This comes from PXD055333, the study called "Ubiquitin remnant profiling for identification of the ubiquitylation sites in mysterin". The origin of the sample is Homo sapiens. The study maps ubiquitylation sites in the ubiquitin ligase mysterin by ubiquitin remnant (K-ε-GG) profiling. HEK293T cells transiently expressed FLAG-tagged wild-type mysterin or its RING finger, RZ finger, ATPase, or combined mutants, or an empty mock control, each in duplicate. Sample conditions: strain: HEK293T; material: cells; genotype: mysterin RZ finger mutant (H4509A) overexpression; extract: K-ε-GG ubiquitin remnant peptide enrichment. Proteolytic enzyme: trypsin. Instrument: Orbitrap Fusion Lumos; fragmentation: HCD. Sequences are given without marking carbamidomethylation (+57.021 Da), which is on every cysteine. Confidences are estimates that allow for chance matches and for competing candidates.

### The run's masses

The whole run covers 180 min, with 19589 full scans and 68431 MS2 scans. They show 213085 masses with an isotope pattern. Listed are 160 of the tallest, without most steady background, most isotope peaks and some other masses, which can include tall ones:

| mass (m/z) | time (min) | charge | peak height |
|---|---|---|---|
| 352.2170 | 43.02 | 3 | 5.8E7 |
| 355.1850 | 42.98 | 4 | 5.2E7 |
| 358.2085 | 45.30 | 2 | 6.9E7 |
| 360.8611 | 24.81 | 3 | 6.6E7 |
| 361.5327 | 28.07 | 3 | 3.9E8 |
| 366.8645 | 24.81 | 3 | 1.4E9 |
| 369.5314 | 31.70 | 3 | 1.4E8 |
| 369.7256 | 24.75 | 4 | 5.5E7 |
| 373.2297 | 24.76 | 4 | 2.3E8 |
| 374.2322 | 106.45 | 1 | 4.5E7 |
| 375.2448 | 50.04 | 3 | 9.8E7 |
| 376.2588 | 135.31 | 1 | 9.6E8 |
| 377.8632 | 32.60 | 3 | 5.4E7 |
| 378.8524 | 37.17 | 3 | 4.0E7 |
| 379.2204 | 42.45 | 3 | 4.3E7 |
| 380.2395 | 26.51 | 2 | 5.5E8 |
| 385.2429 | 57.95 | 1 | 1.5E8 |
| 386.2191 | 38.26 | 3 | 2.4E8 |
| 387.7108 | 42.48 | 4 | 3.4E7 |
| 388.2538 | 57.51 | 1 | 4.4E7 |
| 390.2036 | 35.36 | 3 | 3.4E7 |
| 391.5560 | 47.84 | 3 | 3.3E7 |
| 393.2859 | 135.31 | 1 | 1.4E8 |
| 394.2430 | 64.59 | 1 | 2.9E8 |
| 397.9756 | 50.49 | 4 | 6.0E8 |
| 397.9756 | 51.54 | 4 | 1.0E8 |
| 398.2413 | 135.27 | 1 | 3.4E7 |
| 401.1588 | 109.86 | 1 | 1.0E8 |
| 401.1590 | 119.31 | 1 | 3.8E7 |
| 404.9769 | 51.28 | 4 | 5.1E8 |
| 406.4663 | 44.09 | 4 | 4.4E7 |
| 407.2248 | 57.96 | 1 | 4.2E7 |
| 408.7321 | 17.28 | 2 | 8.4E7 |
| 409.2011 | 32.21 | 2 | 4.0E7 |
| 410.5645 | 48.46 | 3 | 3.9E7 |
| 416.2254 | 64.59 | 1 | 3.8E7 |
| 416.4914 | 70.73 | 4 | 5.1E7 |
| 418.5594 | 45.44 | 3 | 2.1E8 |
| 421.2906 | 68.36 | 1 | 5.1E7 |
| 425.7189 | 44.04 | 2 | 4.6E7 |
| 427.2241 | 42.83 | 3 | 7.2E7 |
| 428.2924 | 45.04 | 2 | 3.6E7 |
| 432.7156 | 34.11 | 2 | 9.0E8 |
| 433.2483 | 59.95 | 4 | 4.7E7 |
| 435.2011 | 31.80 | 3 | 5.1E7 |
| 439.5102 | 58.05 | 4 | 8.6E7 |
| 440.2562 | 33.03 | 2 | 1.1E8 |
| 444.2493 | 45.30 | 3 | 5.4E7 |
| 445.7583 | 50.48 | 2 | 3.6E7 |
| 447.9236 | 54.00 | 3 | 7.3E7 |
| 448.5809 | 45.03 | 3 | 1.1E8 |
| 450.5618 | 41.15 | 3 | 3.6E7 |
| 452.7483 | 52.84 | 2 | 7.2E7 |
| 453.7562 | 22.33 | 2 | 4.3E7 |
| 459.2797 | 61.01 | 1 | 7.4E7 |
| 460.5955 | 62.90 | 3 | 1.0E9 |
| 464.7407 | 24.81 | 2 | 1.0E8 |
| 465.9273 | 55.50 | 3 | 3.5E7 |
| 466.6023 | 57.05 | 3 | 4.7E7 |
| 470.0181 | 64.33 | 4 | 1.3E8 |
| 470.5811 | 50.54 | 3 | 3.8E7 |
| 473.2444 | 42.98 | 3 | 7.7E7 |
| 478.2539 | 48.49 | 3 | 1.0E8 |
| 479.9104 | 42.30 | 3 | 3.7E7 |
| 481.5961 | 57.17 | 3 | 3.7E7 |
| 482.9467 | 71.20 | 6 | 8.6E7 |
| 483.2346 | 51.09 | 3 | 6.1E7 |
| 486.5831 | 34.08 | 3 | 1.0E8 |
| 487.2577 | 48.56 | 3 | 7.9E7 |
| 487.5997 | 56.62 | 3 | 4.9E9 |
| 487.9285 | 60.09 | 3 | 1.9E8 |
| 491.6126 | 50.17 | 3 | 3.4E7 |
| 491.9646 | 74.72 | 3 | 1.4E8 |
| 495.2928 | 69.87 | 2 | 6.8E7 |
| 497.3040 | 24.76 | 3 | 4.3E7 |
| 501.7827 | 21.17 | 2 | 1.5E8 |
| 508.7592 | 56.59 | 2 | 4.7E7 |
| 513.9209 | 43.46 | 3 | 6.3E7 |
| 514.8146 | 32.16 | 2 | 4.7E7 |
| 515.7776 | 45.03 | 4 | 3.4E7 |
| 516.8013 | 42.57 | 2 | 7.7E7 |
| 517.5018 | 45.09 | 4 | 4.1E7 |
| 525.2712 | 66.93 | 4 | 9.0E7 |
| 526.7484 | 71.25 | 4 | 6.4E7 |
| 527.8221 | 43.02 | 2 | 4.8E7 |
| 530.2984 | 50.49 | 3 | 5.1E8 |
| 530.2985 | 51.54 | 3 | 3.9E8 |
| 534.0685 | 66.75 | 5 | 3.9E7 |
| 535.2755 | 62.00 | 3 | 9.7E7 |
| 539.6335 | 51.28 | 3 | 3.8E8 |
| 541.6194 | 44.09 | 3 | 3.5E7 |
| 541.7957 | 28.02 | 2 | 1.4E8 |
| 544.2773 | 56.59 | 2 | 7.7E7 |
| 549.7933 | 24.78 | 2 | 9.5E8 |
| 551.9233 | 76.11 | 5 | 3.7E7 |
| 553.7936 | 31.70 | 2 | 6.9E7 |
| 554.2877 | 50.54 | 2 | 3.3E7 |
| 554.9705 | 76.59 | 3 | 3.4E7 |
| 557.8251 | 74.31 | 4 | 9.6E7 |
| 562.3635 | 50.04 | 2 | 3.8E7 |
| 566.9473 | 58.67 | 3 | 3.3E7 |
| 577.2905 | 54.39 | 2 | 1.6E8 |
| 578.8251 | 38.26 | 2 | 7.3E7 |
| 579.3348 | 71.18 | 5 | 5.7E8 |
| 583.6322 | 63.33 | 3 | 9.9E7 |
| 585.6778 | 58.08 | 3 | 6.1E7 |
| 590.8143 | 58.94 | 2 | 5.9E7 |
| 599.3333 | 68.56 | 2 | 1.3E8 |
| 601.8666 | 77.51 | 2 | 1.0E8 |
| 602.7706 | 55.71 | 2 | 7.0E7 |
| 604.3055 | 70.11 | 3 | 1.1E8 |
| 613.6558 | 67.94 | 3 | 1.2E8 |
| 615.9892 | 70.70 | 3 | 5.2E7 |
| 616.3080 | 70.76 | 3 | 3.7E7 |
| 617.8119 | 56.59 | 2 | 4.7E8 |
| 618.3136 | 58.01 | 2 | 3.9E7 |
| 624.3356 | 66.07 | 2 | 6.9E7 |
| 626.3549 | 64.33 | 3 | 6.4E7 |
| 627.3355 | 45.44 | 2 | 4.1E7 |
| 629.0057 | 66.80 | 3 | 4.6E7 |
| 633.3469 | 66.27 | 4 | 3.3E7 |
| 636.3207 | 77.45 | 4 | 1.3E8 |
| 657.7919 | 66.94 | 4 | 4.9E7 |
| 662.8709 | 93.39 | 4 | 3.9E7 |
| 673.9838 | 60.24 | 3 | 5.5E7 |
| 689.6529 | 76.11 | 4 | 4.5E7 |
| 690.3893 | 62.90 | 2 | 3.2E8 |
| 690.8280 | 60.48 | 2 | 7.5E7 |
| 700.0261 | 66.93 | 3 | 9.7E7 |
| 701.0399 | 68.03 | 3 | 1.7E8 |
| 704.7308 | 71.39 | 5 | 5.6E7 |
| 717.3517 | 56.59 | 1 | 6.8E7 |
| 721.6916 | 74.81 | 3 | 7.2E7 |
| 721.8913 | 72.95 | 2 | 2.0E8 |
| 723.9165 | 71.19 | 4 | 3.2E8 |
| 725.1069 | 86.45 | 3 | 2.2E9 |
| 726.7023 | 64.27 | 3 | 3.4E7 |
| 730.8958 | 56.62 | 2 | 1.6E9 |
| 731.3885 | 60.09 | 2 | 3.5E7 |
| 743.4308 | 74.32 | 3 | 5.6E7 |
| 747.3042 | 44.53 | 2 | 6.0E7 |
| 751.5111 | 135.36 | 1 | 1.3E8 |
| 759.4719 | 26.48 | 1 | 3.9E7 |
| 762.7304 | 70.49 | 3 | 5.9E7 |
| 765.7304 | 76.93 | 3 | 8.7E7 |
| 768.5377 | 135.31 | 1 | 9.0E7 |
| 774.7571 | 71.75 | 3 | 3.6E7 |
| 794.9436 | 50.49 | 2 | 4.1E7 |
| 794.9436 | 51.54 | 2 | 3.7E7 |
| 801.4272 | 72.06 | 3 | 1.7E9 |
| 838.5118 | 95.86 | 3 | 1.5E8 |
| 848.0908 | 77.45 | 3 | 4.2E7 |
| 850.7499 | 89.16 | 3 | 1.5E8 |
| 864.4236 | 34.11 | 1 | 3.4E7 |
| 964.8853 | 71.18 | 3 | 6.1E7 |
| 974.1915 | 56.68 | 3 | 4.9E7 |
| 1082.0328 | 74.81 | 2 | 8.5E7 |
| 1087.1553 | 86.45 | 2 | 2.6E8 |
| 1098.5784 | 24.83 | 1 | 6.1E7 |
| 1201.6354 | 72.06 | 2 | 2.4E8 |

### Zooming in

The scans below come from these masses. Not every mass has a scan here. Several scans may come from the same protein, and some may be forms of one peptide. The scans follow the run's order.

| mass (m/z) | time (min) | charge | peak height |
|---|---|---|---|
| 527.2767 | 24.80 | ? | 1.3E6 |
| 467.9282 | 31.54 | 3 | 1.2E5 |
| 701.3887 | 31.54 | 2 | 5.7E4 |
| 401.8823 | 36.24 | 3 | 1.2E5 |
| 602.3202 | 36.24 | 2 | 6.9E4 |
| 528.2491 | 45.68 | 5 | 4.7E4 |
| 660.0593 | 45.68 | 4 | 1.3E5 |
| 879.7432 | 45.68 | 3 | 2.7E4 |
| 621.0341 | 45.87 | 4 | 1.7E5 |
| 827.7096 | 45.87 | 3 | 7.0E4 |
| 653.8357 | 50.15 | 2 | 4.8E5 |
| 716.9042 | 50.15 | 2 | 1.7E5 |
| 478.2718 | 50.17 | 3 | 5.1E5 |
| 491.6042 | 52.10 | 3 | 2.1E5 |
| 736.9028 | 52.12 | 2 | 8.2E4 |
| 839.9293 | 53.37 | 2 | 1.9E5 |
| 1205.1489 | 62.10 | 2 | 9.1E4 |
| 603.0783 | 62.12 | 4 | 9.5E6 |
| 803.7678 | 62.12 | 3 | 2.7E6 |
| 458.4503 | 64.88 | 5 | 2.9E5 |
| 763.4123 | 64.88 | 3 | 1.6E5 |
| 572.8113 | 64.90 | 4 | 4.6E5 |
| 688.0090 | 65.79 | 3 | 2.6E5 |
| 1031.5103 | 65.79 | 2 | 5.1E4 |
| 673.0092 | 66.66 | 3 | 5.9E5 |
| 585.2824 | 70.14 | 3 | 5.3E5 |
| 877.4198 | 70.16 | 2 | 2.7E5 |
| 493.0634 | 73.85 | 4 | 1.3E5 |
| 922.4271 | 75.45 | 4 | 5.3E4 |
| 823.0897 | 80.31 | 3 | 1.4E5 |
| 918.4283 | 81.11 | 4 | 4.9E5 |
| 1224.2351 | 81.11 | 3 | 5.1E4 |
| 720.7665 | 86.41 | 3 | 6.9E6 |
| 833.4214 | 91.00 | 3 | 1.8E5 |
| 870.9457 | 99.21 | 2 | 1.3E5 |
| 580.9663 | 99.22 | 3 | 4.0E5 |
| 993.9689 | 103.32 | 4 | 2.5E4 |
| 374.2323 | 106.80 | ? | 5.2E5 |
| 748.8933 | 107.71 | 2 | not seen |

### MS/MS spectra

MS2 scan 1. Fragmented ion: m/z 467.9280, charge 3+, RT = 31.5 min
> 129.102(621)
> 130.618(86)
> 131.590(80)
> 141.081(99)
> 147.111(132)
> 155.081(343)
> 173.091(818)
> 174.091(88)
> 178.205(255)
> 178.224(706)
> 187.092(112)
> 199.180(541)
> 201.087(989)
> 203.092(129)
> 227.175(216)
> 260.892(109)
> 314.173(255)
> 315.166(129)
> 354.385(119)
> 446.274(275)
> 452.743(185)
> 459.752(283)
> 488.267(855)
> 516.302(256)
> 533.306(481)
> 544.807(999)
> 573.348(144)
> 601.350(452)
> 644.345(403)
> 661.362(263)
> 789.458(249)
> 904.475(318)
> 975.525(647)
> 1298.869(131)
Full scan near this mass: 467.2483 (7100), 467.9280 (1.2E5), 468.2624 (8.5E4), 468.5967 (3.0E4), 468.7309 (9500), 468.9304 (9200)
Suggested sequence: AEIIADKQSGK(gg)K
How sure: 99%
Other candidates: none close
Annotated peaks: 544.807 y9 2+, 201.087 b2, 488.267 y8 2+, 173.091 a2, 975.525 y8, 129.102 y1-H2O, 199.180 internal-II-CO, 533.306 y4, 601.350 y10 2+, 644.345 y5-NH3, 904.475 y7, 446.274 y3, 661.362 y5, 314.173 b3, 789.458 y6, 227.175 internal-II, 452.743 y7 2+, 147.111 y1, 315.166 internal-ADK

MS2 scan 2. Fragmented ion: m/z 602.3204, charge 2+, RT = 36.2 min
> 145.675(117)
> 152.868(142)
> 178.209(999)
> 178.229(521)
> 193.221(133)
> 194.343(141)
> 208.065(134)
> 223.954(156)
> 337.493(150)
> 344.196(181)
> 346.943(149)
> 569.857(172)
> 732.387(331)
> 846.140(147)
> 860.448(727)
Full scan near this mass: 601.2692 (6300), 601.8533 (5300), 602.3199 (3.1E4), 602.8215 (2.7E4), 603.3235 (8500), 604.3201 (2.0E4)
Suggested sequence: TK(gg)QEVEISR
How sure: 90%
Other candidates: none close
Annotated peaks: 860.448 y7, 732.387 y6, 344.196 b2

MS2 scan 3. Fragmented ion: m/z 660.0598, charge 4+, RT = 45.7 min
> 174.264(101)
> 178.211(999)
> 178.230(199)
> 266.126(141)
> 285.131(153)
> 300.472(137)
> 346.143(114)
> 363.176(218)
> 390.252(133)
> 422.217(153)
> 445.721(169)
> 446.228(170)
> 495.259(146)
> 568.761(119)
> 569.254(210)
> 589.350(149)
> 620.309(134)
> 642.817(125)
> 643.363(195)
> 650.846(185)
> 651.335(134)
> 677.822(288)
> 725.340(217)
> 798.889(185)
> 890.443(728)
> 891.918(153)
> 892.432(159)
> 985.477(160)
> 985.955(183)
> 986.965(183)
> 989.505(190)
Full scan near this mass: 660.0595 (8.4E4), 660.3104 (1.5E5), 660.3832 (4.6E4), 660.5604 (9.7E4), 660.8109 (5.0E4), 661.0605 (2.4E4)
Suggested sequence: HQGVM(ox)VGMGQK(gg)DSYVGDEAQSKR
How sure: 99%
Other candidates: none close
Annotated peaks: 890.443 y8, 677.822 y12 2+, 363.176 b7 2+, 725.340 b7, 569.254 b5, 989.505 y9, 798.889 y13 2+, 446.228 y8 2+ isotope, 445.721 y8 2+, 985.477 y17 2+, 285.131 b5 2+, 422.217 b4, 589.350 y5, 495.259 y9 2+, 266.126 b2, 620.309 y11 2+, 390.252 y3

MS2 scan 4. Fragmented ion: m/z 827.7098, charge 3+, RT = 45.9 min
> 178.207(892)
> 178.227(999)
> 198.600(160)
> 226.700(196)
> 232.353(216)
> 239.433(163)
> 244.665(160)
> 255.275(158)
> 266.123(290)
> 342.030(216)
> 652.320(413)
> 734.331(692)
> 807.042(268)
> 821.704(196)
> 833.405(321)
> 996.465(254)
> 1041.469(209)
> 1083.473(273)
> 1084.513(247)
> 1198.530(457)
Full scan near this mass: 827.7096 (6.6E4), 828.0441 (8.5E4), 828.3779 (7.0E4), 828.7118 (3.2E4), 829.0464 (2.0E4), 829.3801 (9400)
Compared with scan 3, this peptide measures about 156.10 Da lighter. Shared peaks include that scan's b2. Moved by the same mass: that scan's y8 to 734.331 (y7 here), y9 to 833.405 (y8 here).
Suggested sequence: HQGVMVGM(ox)GQK(gg)DSYVGDEAQSK
How sure: 85%
Other candidates: HQGVM(ox)VGMGQK(gg)DSYVGDEAQSK (prob. 5%)
The peaks do not settle the modification site.
Annotated peaks (first sequence): 734.331 y7, 1198.530 y11, 652.320 b6, 833.405 y8, 266.123 b2, 996.465 y9, 1041.469 b10, 821.704 parent-H2O 3+

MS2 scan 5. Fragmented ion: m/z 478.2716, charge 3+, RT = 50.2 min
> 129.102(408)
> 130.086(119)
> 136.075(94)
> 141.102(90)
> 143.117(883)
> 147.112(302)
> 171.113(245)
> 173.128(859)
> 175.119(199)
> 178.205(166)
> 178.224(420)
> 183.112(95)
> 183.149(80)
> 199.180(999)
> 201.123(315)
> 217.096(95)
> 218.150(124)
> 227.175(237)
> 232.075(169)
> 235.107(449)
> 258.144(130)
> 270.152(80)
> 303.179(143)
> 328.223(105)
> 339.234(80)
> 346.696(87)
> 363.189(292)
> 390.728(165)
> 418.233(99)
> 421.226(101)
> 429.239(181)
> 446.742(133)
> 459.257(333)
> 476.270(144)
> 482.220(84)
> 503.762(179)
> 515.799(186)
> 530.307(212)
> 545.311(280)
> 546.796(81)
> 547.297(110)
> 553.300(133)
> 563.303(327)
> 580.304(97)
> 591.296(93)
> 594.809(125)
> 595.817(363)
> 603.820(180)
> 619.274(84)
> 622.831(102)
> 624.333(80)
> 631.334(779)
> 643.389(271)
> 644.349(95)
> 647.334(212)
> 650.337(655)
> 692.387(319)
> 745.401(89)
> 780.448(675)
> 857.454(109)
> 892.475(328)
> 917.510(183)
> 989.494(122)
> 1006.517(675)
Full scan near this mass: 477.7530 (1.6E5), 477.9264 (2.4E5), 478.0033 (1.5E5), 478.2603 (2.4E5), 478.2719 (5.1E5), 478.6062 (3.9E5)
Suggested sequence: LLTVNK(gg)SSLSEK
How sure: 99%
Other candidates: none close
Annotated peaks: 199.180 a2, 1006.517 y8, 650.337 y6, 129.102 y1-H2O, 892.475 y7, 563.303 y5, 147.112 y1, 363.189 y3, 227.175 b2, 603.820 y10 2+, 503.762 y8 2+, 476.270 y4, 446.742 y7 2+, 553.300 y9 2+, 258.144 y2-H2O, 594.809 y10-H2O 2+, 989.494 y8-NH3, 130.086 y1-NH3, 328.223 b3
Apparently also in the isolation window: GLACLHHLQNLR, 3+, precursor 477.93. Ions: 171.113 b2, 175.119 y1, 530.307 y4, 643.389 y5, 780.448 y6, 917.510 y7

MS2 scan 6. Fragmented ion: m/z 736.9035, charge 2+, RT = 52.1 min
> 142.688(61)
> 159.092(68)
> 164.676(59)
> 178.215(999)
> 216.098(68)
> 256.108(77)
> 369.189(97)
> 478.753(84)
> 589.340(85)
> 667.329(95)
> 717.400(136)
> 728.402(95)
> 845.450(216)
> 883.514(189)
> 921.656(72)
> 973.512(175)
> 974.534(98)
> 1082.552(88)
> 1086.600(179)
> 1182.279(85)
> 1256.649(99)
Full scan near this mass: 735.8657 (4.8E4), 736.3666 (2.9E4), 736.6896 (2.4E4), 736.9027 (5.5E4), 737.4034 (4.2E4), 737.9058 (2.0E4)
Suggested sequence: WSLLQQQK(gg)TAR
How sure: 99%
Other candidates: none close
Annotated peaks: 845.450 y6, 1086.600 y8, 973.512 y7, 717.400 y5, 369.189 b3-H2O, 589.340 y4, 478.753 y7-NH3 2+, 256.108 b2-H2O, 159.092 immonium W

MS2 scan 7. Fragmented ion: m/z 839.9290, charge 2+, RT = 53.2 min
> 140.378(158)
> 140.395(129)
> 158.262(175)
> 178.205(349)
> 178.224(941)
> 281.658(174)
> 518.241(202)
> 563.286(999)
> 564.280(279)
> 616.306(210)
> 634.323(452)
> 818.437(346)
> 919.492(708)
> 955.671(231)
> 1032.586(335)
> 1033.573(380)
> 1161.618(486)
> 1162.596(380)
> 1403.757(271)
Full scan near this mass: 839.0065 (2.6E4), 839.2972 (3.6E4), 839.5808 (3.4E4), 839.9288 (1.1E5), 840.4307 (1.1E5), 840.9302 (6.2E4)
Suggested sequence: M(ox)QK(gg)EITALAPSTMK
How sure: 99%
Other candidates: none close
Annotated peaks: 563.286 y5, 919.492 y9, 1161.618 y11, 634.323 y6, 818.437 y8, 1403.757 y12, 616.306 y6-H2O, 518.241 b3

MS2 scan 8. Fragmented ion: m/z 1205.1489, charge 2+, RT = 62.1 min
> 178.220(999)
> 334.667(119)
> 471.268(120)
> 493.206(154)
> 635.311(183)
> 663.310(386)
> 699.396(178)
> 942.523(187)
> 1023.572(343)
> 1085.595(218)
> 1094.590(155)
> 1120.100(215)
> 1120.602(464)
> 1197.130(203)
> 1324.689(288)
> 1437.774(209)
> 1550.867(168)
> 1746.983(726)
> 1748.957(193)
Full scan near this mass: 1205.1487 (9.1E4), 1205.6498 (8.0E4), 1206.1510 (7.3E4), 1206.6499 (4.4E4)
Suggested sequence: VAPEEHPVLLTEAPLNPK(gg)ANR
How sure: 90%
Other candidates: none close
Annotated peaks: 1746.983 y15, 1120.602 y19 2+ isotope, 663.310 b6, 1023.572 y8, 1324.689 y11, 1085.595 b10, 1120.100 y19 2+, 1437.774 y12, 942.523 y16 2+, 635.311 a6, 699.396 y5, 1550.867 y13, 1094.590 y9, 493.206 internal-PEEH

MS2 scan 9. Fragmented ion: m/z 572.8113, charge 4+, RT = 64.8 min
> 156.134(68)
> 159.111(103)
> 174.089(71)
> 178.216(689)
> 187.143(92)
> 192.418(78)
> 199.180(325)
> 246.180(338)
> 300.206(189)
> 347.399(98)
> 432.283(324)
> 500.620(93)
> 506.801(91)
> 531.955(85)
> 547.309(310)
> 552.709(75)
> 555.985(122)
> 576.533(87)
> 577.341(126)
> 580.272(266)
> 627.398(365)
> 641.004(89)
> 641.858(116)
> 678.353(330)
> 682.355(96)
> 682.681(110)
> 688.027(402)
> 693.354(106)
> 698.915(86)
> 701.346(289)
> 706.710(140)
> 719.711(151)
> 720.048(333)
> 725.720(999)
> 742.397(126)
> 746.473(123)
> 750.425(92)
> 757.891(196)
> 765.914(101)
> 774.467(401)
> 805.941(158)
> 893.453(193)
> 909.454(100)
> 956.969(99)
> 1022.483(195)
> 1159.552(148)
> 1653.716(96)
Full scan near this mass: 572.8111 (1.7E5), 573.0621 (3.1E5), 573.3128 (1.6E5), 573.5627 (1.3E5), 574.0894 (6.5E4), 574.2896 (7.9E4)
Suggested sequence: IIRPFFLK(gg)HESQMDSVVK
How sure: 99%
Other candidates: none close
Annotated peaks: 725.720 y17 3+, 688.027 y16 3+, 774.467 b6, 627.398 b5, 246.180 y2, 678.353 y6, 199.180 a2, 432.283 y4, 547.309 y5, 701.346 y11 2+, 580.272 y10 2+, 757.891 y12 2+, 1022.483 y9, 893.453 y8, 805.941 b12 2+, 1159.552 y10, 746.473 a6

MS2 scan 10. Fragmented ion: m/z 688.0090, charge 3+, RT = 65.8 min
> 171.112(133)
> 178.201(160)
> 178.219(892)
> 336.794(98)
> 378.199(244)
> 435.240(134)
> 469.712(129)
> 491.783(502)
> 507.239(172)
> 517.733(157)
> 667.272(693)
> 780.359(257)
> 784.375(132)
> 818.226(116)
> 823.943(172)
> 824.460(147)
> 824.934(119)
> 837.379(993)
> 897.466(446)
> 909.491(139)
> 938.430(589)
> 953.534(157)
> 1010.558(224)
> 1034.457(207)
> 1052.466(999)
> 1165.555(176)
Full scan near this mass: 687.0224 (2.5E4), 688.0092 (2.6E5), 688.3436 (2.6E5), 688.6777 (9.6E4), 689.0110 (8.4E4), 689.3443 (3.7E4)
Suggested sequence: TPLDK(gg)DLINTGICESSGK
How sure: 99%
Other candidates: none close
Annotated peaks: 1052.466 y10, 837.379 y8, 667.272 y6, 938.430 y9, 897.466 b7, 780.359 y7, 378.199 y4, 1010.558 b8, 1034.457 y10-H2O, 1165.555 y11, 507.239 y5, 517.733 y10-H2O 2+, 171.112 a2, 784.375 b6, 469.712 y9 2+

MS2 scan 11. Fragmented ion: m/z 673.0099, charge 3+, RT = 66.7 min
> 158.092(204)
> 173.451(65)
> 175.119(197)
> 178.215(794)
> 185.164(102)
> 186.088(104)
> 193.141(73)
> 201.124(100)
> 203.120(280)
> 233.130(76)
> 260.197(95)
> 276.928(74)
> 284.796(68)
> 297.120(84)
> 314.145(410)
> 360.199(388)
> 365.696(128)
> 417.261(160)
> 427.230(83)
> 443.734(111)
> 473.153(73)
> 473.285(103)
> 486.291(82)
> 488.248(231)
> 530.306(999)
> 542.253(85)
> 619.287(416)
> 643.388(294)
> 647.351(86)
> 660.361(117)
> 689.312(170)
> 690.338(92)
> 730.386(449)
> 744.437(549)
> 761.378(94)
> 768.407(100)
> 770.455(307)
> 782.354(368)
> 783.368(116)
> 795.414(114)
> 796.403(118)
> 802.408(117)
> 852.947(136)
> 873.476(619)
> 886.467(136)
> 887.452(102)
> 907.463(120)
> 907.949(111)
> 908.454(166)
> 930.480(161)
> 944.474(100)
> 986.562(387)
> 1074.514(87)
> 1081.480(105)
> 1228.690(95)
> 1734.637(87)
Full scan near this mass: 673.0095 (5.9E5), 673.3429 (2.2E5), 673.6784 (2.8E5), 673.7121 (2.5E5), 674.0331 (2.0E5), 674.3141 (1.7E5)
Suggested sequence: NAQLDCSK(gg)LETLGIGQR
How sure: 99%
Other candidates: none close
Annotated peaks: 530.306 y5, 873.476 y8, 744.437 y7, 314.145 b3, 360.199 y3, 986.562 y9, 643.388 y6, 158.092 a2, 175.119 y1, 908.454 y15-NH3 2+ isotope, 907.463 y15-H2O 2+, 907.949 y15-NH3 2+, 186.088 b2, 473.285 y4, 1228.690 y10, 542.253 b5, 297.120 b3-NH3, 427.230 b4

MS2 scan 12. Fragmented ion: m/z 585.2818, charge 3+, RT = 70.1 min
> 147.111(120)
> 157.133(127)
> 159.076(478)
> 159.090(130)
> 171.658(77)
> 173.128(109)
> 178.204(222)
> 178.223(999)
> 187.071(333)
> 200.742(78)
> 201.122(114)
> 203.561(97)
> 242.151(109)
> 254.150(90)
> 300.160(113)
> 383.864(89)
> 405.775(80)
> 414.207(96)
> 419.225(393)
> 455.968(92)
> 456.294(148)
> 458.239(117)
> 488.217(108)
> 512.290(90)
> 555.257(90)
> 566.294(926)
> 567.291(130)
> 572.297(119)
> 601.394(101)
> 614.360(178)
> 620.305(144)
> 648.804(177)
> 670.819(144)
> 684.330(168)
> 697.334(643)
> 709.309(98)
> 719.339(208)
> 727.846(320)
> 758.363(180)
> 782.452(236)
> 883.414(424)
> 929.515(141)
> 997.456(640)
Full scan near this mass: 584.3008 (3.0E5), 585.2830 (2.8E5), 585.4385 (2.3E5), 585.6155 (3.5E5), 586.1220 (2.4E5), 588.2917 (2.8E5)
Suggested sequence: DAISAGK(gg)NWMFSNAK
How sure: 99%
Other candidates: none close
Annotated peaks: 566.294 y5, 697.334 y6, 997.456 y8, 159.076 a2, 883.414 y7, 419.225 y4, 187.071 b2, 727.846 y12 2+, 719.339 y12-NH3 2+, 684.330 y11 2+, 620.305 y9 2+, 159.090 immonium W, 147.111 y1, 458.239 internal-SAGK(gg), 201.122 y2-NH3, 414.207 internal-GK(gg)N

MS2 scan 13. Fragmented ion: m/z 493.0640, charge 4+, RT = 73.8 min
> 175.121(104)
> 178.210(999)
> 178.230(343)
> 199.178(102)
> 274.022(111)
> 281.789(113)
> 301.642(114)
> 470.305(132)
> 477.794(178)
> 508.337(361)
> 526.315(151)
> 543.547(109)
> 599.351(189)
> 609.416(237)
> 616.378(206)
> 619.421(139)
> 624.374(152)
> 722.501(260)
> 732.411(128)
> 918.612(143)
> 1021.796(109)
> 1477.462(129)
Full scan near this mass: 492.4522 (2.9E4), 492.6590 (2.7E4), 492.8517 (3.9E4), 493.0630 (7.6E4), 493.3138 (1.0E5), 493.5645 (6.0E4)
Suggested sequence: RVTLEK(gg)LPPVLVLHLK
How sure: 90%
Other candidates: none close
Annotated peaks: 508.337 y9 2+, 722.501 y6, 609.416 y5, 599.351 b5, 477.794 b7 2+, 624.374 b10 2+, 526.315 b8 2+, 918.612 y8, 619.421 internal-PPVLVL, 470.305 b4

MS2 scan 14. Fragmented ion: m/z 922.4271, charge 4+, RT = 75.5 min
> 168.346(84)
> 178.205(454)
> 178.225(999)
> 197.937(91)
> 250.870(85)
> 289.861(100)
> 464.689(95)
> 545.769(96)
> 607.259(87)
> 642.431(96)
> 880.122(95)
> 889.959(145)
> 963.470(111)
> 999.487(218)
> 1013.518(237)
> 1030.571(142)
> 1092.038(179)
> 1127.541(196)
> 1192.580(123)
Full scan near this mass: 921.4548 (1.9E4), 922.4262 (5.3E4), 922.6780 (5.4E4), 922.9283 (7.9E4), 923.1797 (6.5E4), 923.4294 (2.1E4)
Suggested sequence: CFGFVTYSNVEEADAAM(ox)AASPHAVDGNTVELK(gg)R
How sure: 60%
Other candidates: something else (prob. 40%)
Annotated peaks: 1013.518 y8-NH3, 1127.541 y21 2+, 1092.038 y20 2+, 889.959 y16 2+, 1030.571 y8, 963.470 y17 2+

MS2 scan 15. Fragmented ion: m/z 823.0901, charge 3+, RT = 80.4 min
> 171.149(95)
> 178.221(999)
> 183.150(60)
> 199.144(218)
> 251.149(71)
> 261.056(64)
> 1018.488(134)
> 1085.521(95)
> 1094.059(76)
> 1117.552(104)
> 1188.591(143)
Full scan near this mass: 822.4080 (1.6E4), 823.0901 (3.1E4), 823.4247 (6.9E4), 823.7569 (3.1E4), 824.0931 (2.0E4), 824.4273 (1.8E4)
Suggested sequence: VVVPIYCTSFLAVEEDK(gg)QQK
How sure: 85%
Other candidates: something else (prob. 15%)
Annotated peaks: 199.144 b2, 1188.591 y9, 1018.488 y7, 1117.552 y8, 1085.521 y17 2+, 171.149 a2

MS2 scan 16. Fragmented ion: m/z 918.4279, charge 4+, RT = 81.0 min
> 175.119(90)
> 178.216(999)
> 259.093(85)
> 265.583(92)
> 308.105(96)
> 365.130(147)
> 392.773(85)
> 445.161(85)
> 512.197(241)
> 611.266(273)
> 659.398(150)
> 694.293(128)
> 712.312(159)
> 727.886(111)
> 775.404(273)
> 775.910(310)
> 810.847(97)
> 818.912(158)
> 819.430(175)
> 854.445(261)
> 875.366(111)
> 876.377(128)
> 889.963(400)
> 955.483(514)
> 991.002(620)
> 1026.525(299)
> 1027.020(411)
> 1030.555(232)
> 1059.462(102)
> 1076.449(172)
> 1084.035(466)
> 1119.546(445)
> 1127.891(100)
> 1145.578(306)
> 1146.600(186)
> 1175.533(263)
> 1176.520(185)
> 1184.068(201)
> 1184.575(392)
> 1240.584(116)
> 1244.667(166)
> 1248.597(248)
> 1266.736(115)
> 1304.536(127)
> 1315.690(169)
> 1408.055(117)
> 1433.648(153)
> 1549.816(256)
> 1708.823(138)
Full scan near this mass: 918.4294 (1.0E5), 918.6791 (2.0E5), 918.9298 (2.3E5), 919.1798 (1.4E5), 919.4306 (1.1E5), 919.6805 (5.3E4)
Suggested sequence: CFGFVTYSNVEEADAAMAASPHAVDGNTVELK(gg)R
How sure: 99%
Other candidates: none close
Annotated peaks: 991.002 y18 2+, 955.483 y17 2+, 1084.035 y20 2+, 1119.546 y21 2+, 1027.020 y19 2+ isotope, 889.963 y16 2+, 1184.575 y22 2+ isotope, 775.910 y13 2+ isotope, 1145.578 y9, 1026.525 y19 2+, 611.266 b5, 775.404 y13 2+, 1175.533 b10, 854.445 y15 2+, 1549.816 y13, 1248.597 y23 2+, 512.197 b4, 1030.555 y8, 1184.068 y22 2+, 1076.449 b9, 1315.690 y11, 1244.667 y10, 712.312 b6, 818.912 y14 2+, 365.130 b3, 694.293 b6-H2O, 1304.536 b11, 875.366 b7, 308.105 b2, 175.119 y1, 259.093 internal-EE

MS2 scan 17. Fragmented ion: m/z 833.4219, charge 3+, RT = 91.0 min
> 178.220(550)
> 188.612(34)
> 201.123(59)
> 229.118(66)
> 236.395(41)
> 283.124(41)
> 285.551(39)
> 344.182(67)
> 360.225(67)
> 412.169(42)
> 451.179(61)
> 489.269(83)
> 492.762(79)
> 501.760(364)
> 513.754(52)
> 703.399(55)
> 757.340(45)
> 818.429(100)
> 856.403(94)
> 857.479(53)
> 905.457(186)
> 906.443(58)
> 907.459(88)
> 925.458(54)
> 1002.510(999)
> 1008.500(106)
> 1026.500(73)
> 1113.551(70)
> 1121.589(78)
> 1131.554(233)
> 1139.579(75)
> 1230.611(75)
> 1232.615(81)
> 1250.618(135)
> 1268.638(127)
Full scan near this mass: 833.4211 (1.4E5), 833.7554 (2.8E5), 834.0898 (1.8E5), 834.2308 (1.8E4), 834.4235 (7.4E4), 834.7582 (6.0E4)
Suggested sequence: no reliable match

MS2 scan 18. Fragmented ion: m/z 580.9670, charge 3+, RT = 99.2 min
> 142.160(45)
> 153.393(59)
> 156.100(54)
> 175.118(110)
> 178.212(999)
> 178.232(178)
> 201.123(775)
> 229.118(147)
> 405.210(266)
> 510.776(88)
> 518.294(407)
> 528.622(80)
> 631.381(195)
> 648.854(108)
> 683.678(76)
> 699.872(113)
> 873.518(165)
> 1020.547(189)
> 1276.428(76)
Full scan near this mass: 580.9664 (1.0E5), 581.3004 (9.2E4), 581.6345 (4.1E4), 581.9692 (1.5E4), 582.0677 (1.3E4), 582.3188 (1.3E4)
Suggested sequence: DLTDYLM(ox)K(gg)ILTER
How sure: 99%
Other candidates: none close
Annotated peaks: 201.123 a2, 518.294 y4, 405.210 y3, 631.381 y5, 1020.547 y7, 873.518 y6, 229.118 b2, 175.118 y1, 648.854 y9 2+, 510.776 y7 2+

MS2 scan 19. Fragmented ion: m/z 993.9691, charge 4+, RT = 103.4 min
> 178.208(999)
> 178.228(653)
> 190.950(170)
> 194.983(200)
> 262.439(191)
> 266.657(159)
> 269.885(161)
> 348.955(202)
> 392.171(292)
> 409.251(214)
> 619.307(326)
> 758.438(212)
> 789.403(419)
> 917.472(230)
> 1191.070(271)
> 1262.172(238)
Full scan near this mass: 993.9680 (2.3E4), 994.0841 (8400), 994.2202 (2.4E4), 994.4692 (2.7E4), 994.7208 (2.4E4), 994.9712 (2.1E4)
Suggested sequence: (ac)-MEATLEQHLEDTMK(gg)NPSIVGVLCTDSQGLNLGCR
How sure: 60%
Other candidates: something else (prob. 40%)
Annotated peaks: 789.403 y7, 619.307 y5, 392.171 y3, 1191.070 b20 2+, 917.472 y8

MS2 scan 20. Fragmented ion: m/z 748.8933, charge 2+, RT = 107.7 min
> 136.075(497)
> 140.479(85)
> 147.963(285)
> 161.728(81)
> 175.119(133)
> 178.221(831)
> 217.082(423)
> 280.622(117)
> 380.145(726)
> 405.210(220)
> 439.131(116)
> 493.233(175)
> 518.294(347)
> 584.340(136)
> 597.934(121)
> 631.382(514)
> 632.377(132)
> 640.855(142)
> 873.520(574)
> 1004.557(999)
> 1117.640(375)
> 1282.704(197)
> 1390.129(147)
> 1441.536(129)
Compared with scan 18, the neutral mass is about 244.11 Da lighter. Recurring here: that scan's y1, y3, y4, y5 and y6.
Suggested sequence: TDYLMK(gg)ILTER
How sure: 99%
Other candidates: none close
Annotated peaks: 1004.557 y7, 380.145 b3, 873.520 y6, 631.382 y5, 136.075 immonium Y, 217.082 b2, 1117.640 y8, 518.294 y4, 405.210 y3, 493.233 b4, 640.855 y9 2+, 175.119 y1

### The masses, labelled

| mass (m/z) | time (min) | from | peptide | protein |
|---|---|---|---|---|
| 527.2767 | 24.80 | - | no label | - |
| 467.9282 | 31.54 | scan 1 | AEIIADKQSGK(gg)K | HNRNPA0 |
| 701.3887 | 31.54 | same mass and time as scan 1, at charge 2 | AEIIADKQSGK(gg)K | HNRNPA0 |
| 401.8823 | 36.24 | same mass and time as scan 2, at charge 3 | TK(gg)QEVEISR | USP10 |
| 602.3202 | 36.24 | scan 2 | TK(gg)QEVEISR | USP10 |
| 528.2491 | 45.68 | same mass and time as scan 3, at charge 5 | HQGVM(ox)VGMGQK(gg)DSYVGDEAQSKR | ACTG1 (or a close relative) |
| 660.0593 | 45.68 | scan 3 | HQGVM(ox)VGMGQK(gg)DSYVGDEAQSKR | ACTG1 (or a close relative) |
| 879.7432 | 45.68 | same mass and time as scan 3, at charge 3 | HQGVM(ox)VGMGQK(gg)DSYVGDEAQSKR | ACTG1 (or a close relative) |
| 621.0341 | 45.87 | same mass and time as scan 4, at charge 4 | HQGVMVGM(ox)GQK(gg)DSYVGDEAQSK (site uncertain) | ACTG1 (or a close relative) |
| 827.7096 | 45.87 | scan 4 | HQGVMVGM(ox)GQK(gg)DSYVGDEAQSK (site uncertain) | ACTG1 (or a close relative) |
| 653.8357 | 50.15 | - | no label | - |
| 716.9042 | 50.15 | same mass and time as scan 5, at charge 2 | LLTVNK(gg)SSLSEK | USP10 |
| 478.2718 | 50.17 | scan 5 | LLTVNK(gg)SSLSEK | USP10 |
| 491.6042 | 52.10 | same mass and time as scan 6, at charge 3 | WSLLQQQK(gg)TAR | KRT8 (or a close relative) |
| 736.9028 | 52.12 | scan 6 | WSLLQQQK(gg)TAR | KRT8 (or a close relative) |
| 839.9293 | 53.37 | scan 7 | M(ox)QK(gg)EITALAPSTMK | ACTG1 (or a close relative) |
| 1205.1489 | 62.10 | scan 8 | VAPEEHPVLLTEAPLNPK(gg)ANR | ACTG1 (or a close relative) |
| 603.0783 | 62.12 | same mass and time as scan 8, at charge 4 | VAPEEHPVLLTEAPLNPK(gg)ANR | ACTG1 (or a close relative) |
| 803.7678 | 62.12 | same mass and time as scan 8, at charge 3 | VAPEEHPVLLTEAPLNPK(gg)ANR | ACTG1 (or a close relative) |
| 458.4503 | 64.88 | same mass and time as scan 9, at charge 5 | IIRPFFLK(gg)HESQMDSVVK | REEP5 |
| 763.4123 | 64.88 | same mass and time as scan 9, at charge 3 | IIRPFFLK(gg)HESQMDSVVK | REEP5 |
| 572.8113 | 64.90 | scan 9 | IIRPFFLK(gg)HESQMDSVVK | REEP5 |
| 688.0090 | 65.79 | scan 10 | TPLDK(gg)DLINTGICESSGK | HERC2 |
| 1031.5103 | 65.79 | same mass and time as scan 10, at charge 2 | TPLDK(gg)DLINTGICESSGK | HERC2 |
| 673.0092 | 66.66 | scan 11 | NAQLDCSK(gg)LETLGIGQR | MAT2B |
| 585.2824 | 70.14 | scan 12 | DAISAGK(gg)NWMFSNAK | CHERP |
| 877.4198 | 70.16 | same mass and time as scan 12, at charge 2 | DAISAGK(gg)NWMFSNAK | CHERP |
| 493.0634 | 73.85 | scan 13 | RVTLEK(gg)LPPVLVLHLK | USP10 |
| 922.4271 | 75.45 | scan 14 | CFGFVTYSNVEEADAAM(ox)AASPHAVDGNTVELK(gg)R (uncertain) | HNRNPA0, if the peptide is right |
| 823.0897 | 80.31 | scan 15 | VVVPIYCTSFLAVEEDK(gg)QQK | CHERP |
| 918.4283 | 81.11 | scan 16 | CFGFVTYSNVEEADAAMAASPHAVDGNTVELK(gg)R | HNRNPA0 |
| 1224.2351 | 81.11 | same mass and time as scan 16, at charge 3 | CFGFVTYSNVEEADAAMAASPHAVDGNTVELK(gg)R | HNRNPA0 |
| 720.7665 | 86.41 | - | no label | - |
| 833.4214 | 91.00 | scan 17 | no label | - |
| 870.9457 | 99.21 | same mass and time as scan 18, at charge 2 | DLTDYLM(ox)K(gg)ILTER | ACTG1 (or a close relative) |
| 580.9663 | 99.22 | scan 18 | DLTDYLM(ox)K(gg)ILTER | ACTG1 (or a close relative) |
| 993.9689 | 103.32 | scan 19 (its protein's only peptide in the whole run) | (ac)-MEATLEQHLEDTMK(gg)NPSIVGVLCTDSQGLNLGCR (uncertain) | LAMTOR5, if the peptide is right (rests on one peptide) |
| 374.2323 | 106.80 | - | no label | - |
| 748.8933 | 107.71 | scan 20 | TDYLMK(gg)ILTER | ACTG1 (or a close relative) |

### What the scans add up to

- Scans 1 and 16: 2 peptides of Heterogeneous nuclear ribonucleoprotein A0 (HNRNPA0, Q13151). These scans cover residues 49-81 and 127-138 of its 305 residues. Scan 14 may belong here too.
- Scans 2, 5 and 13: 3 peptides of Ubiquitin carboxyl-terminal hydrolase 10 (USP10, Q14694). These scans cover residues 507-518 and 663-687 of its 798 residues.
- Scans 3, 4, 7, 8, 18 and 20: 6 peptides of Actin, cytoplasmic 2 (ACTG1, P63261). These scans cover residues 40-62, 96-116, 184-196 and 313-326 of its 375 residues. Each could also come from a close relative.
- Scans 12 and 15: 2 peptides of Calcium homeostasis endoplasmic reticulum protein (CHERP, Q8IWX8). These scans cover residues 171-185 and 240-259 of its 916 residues.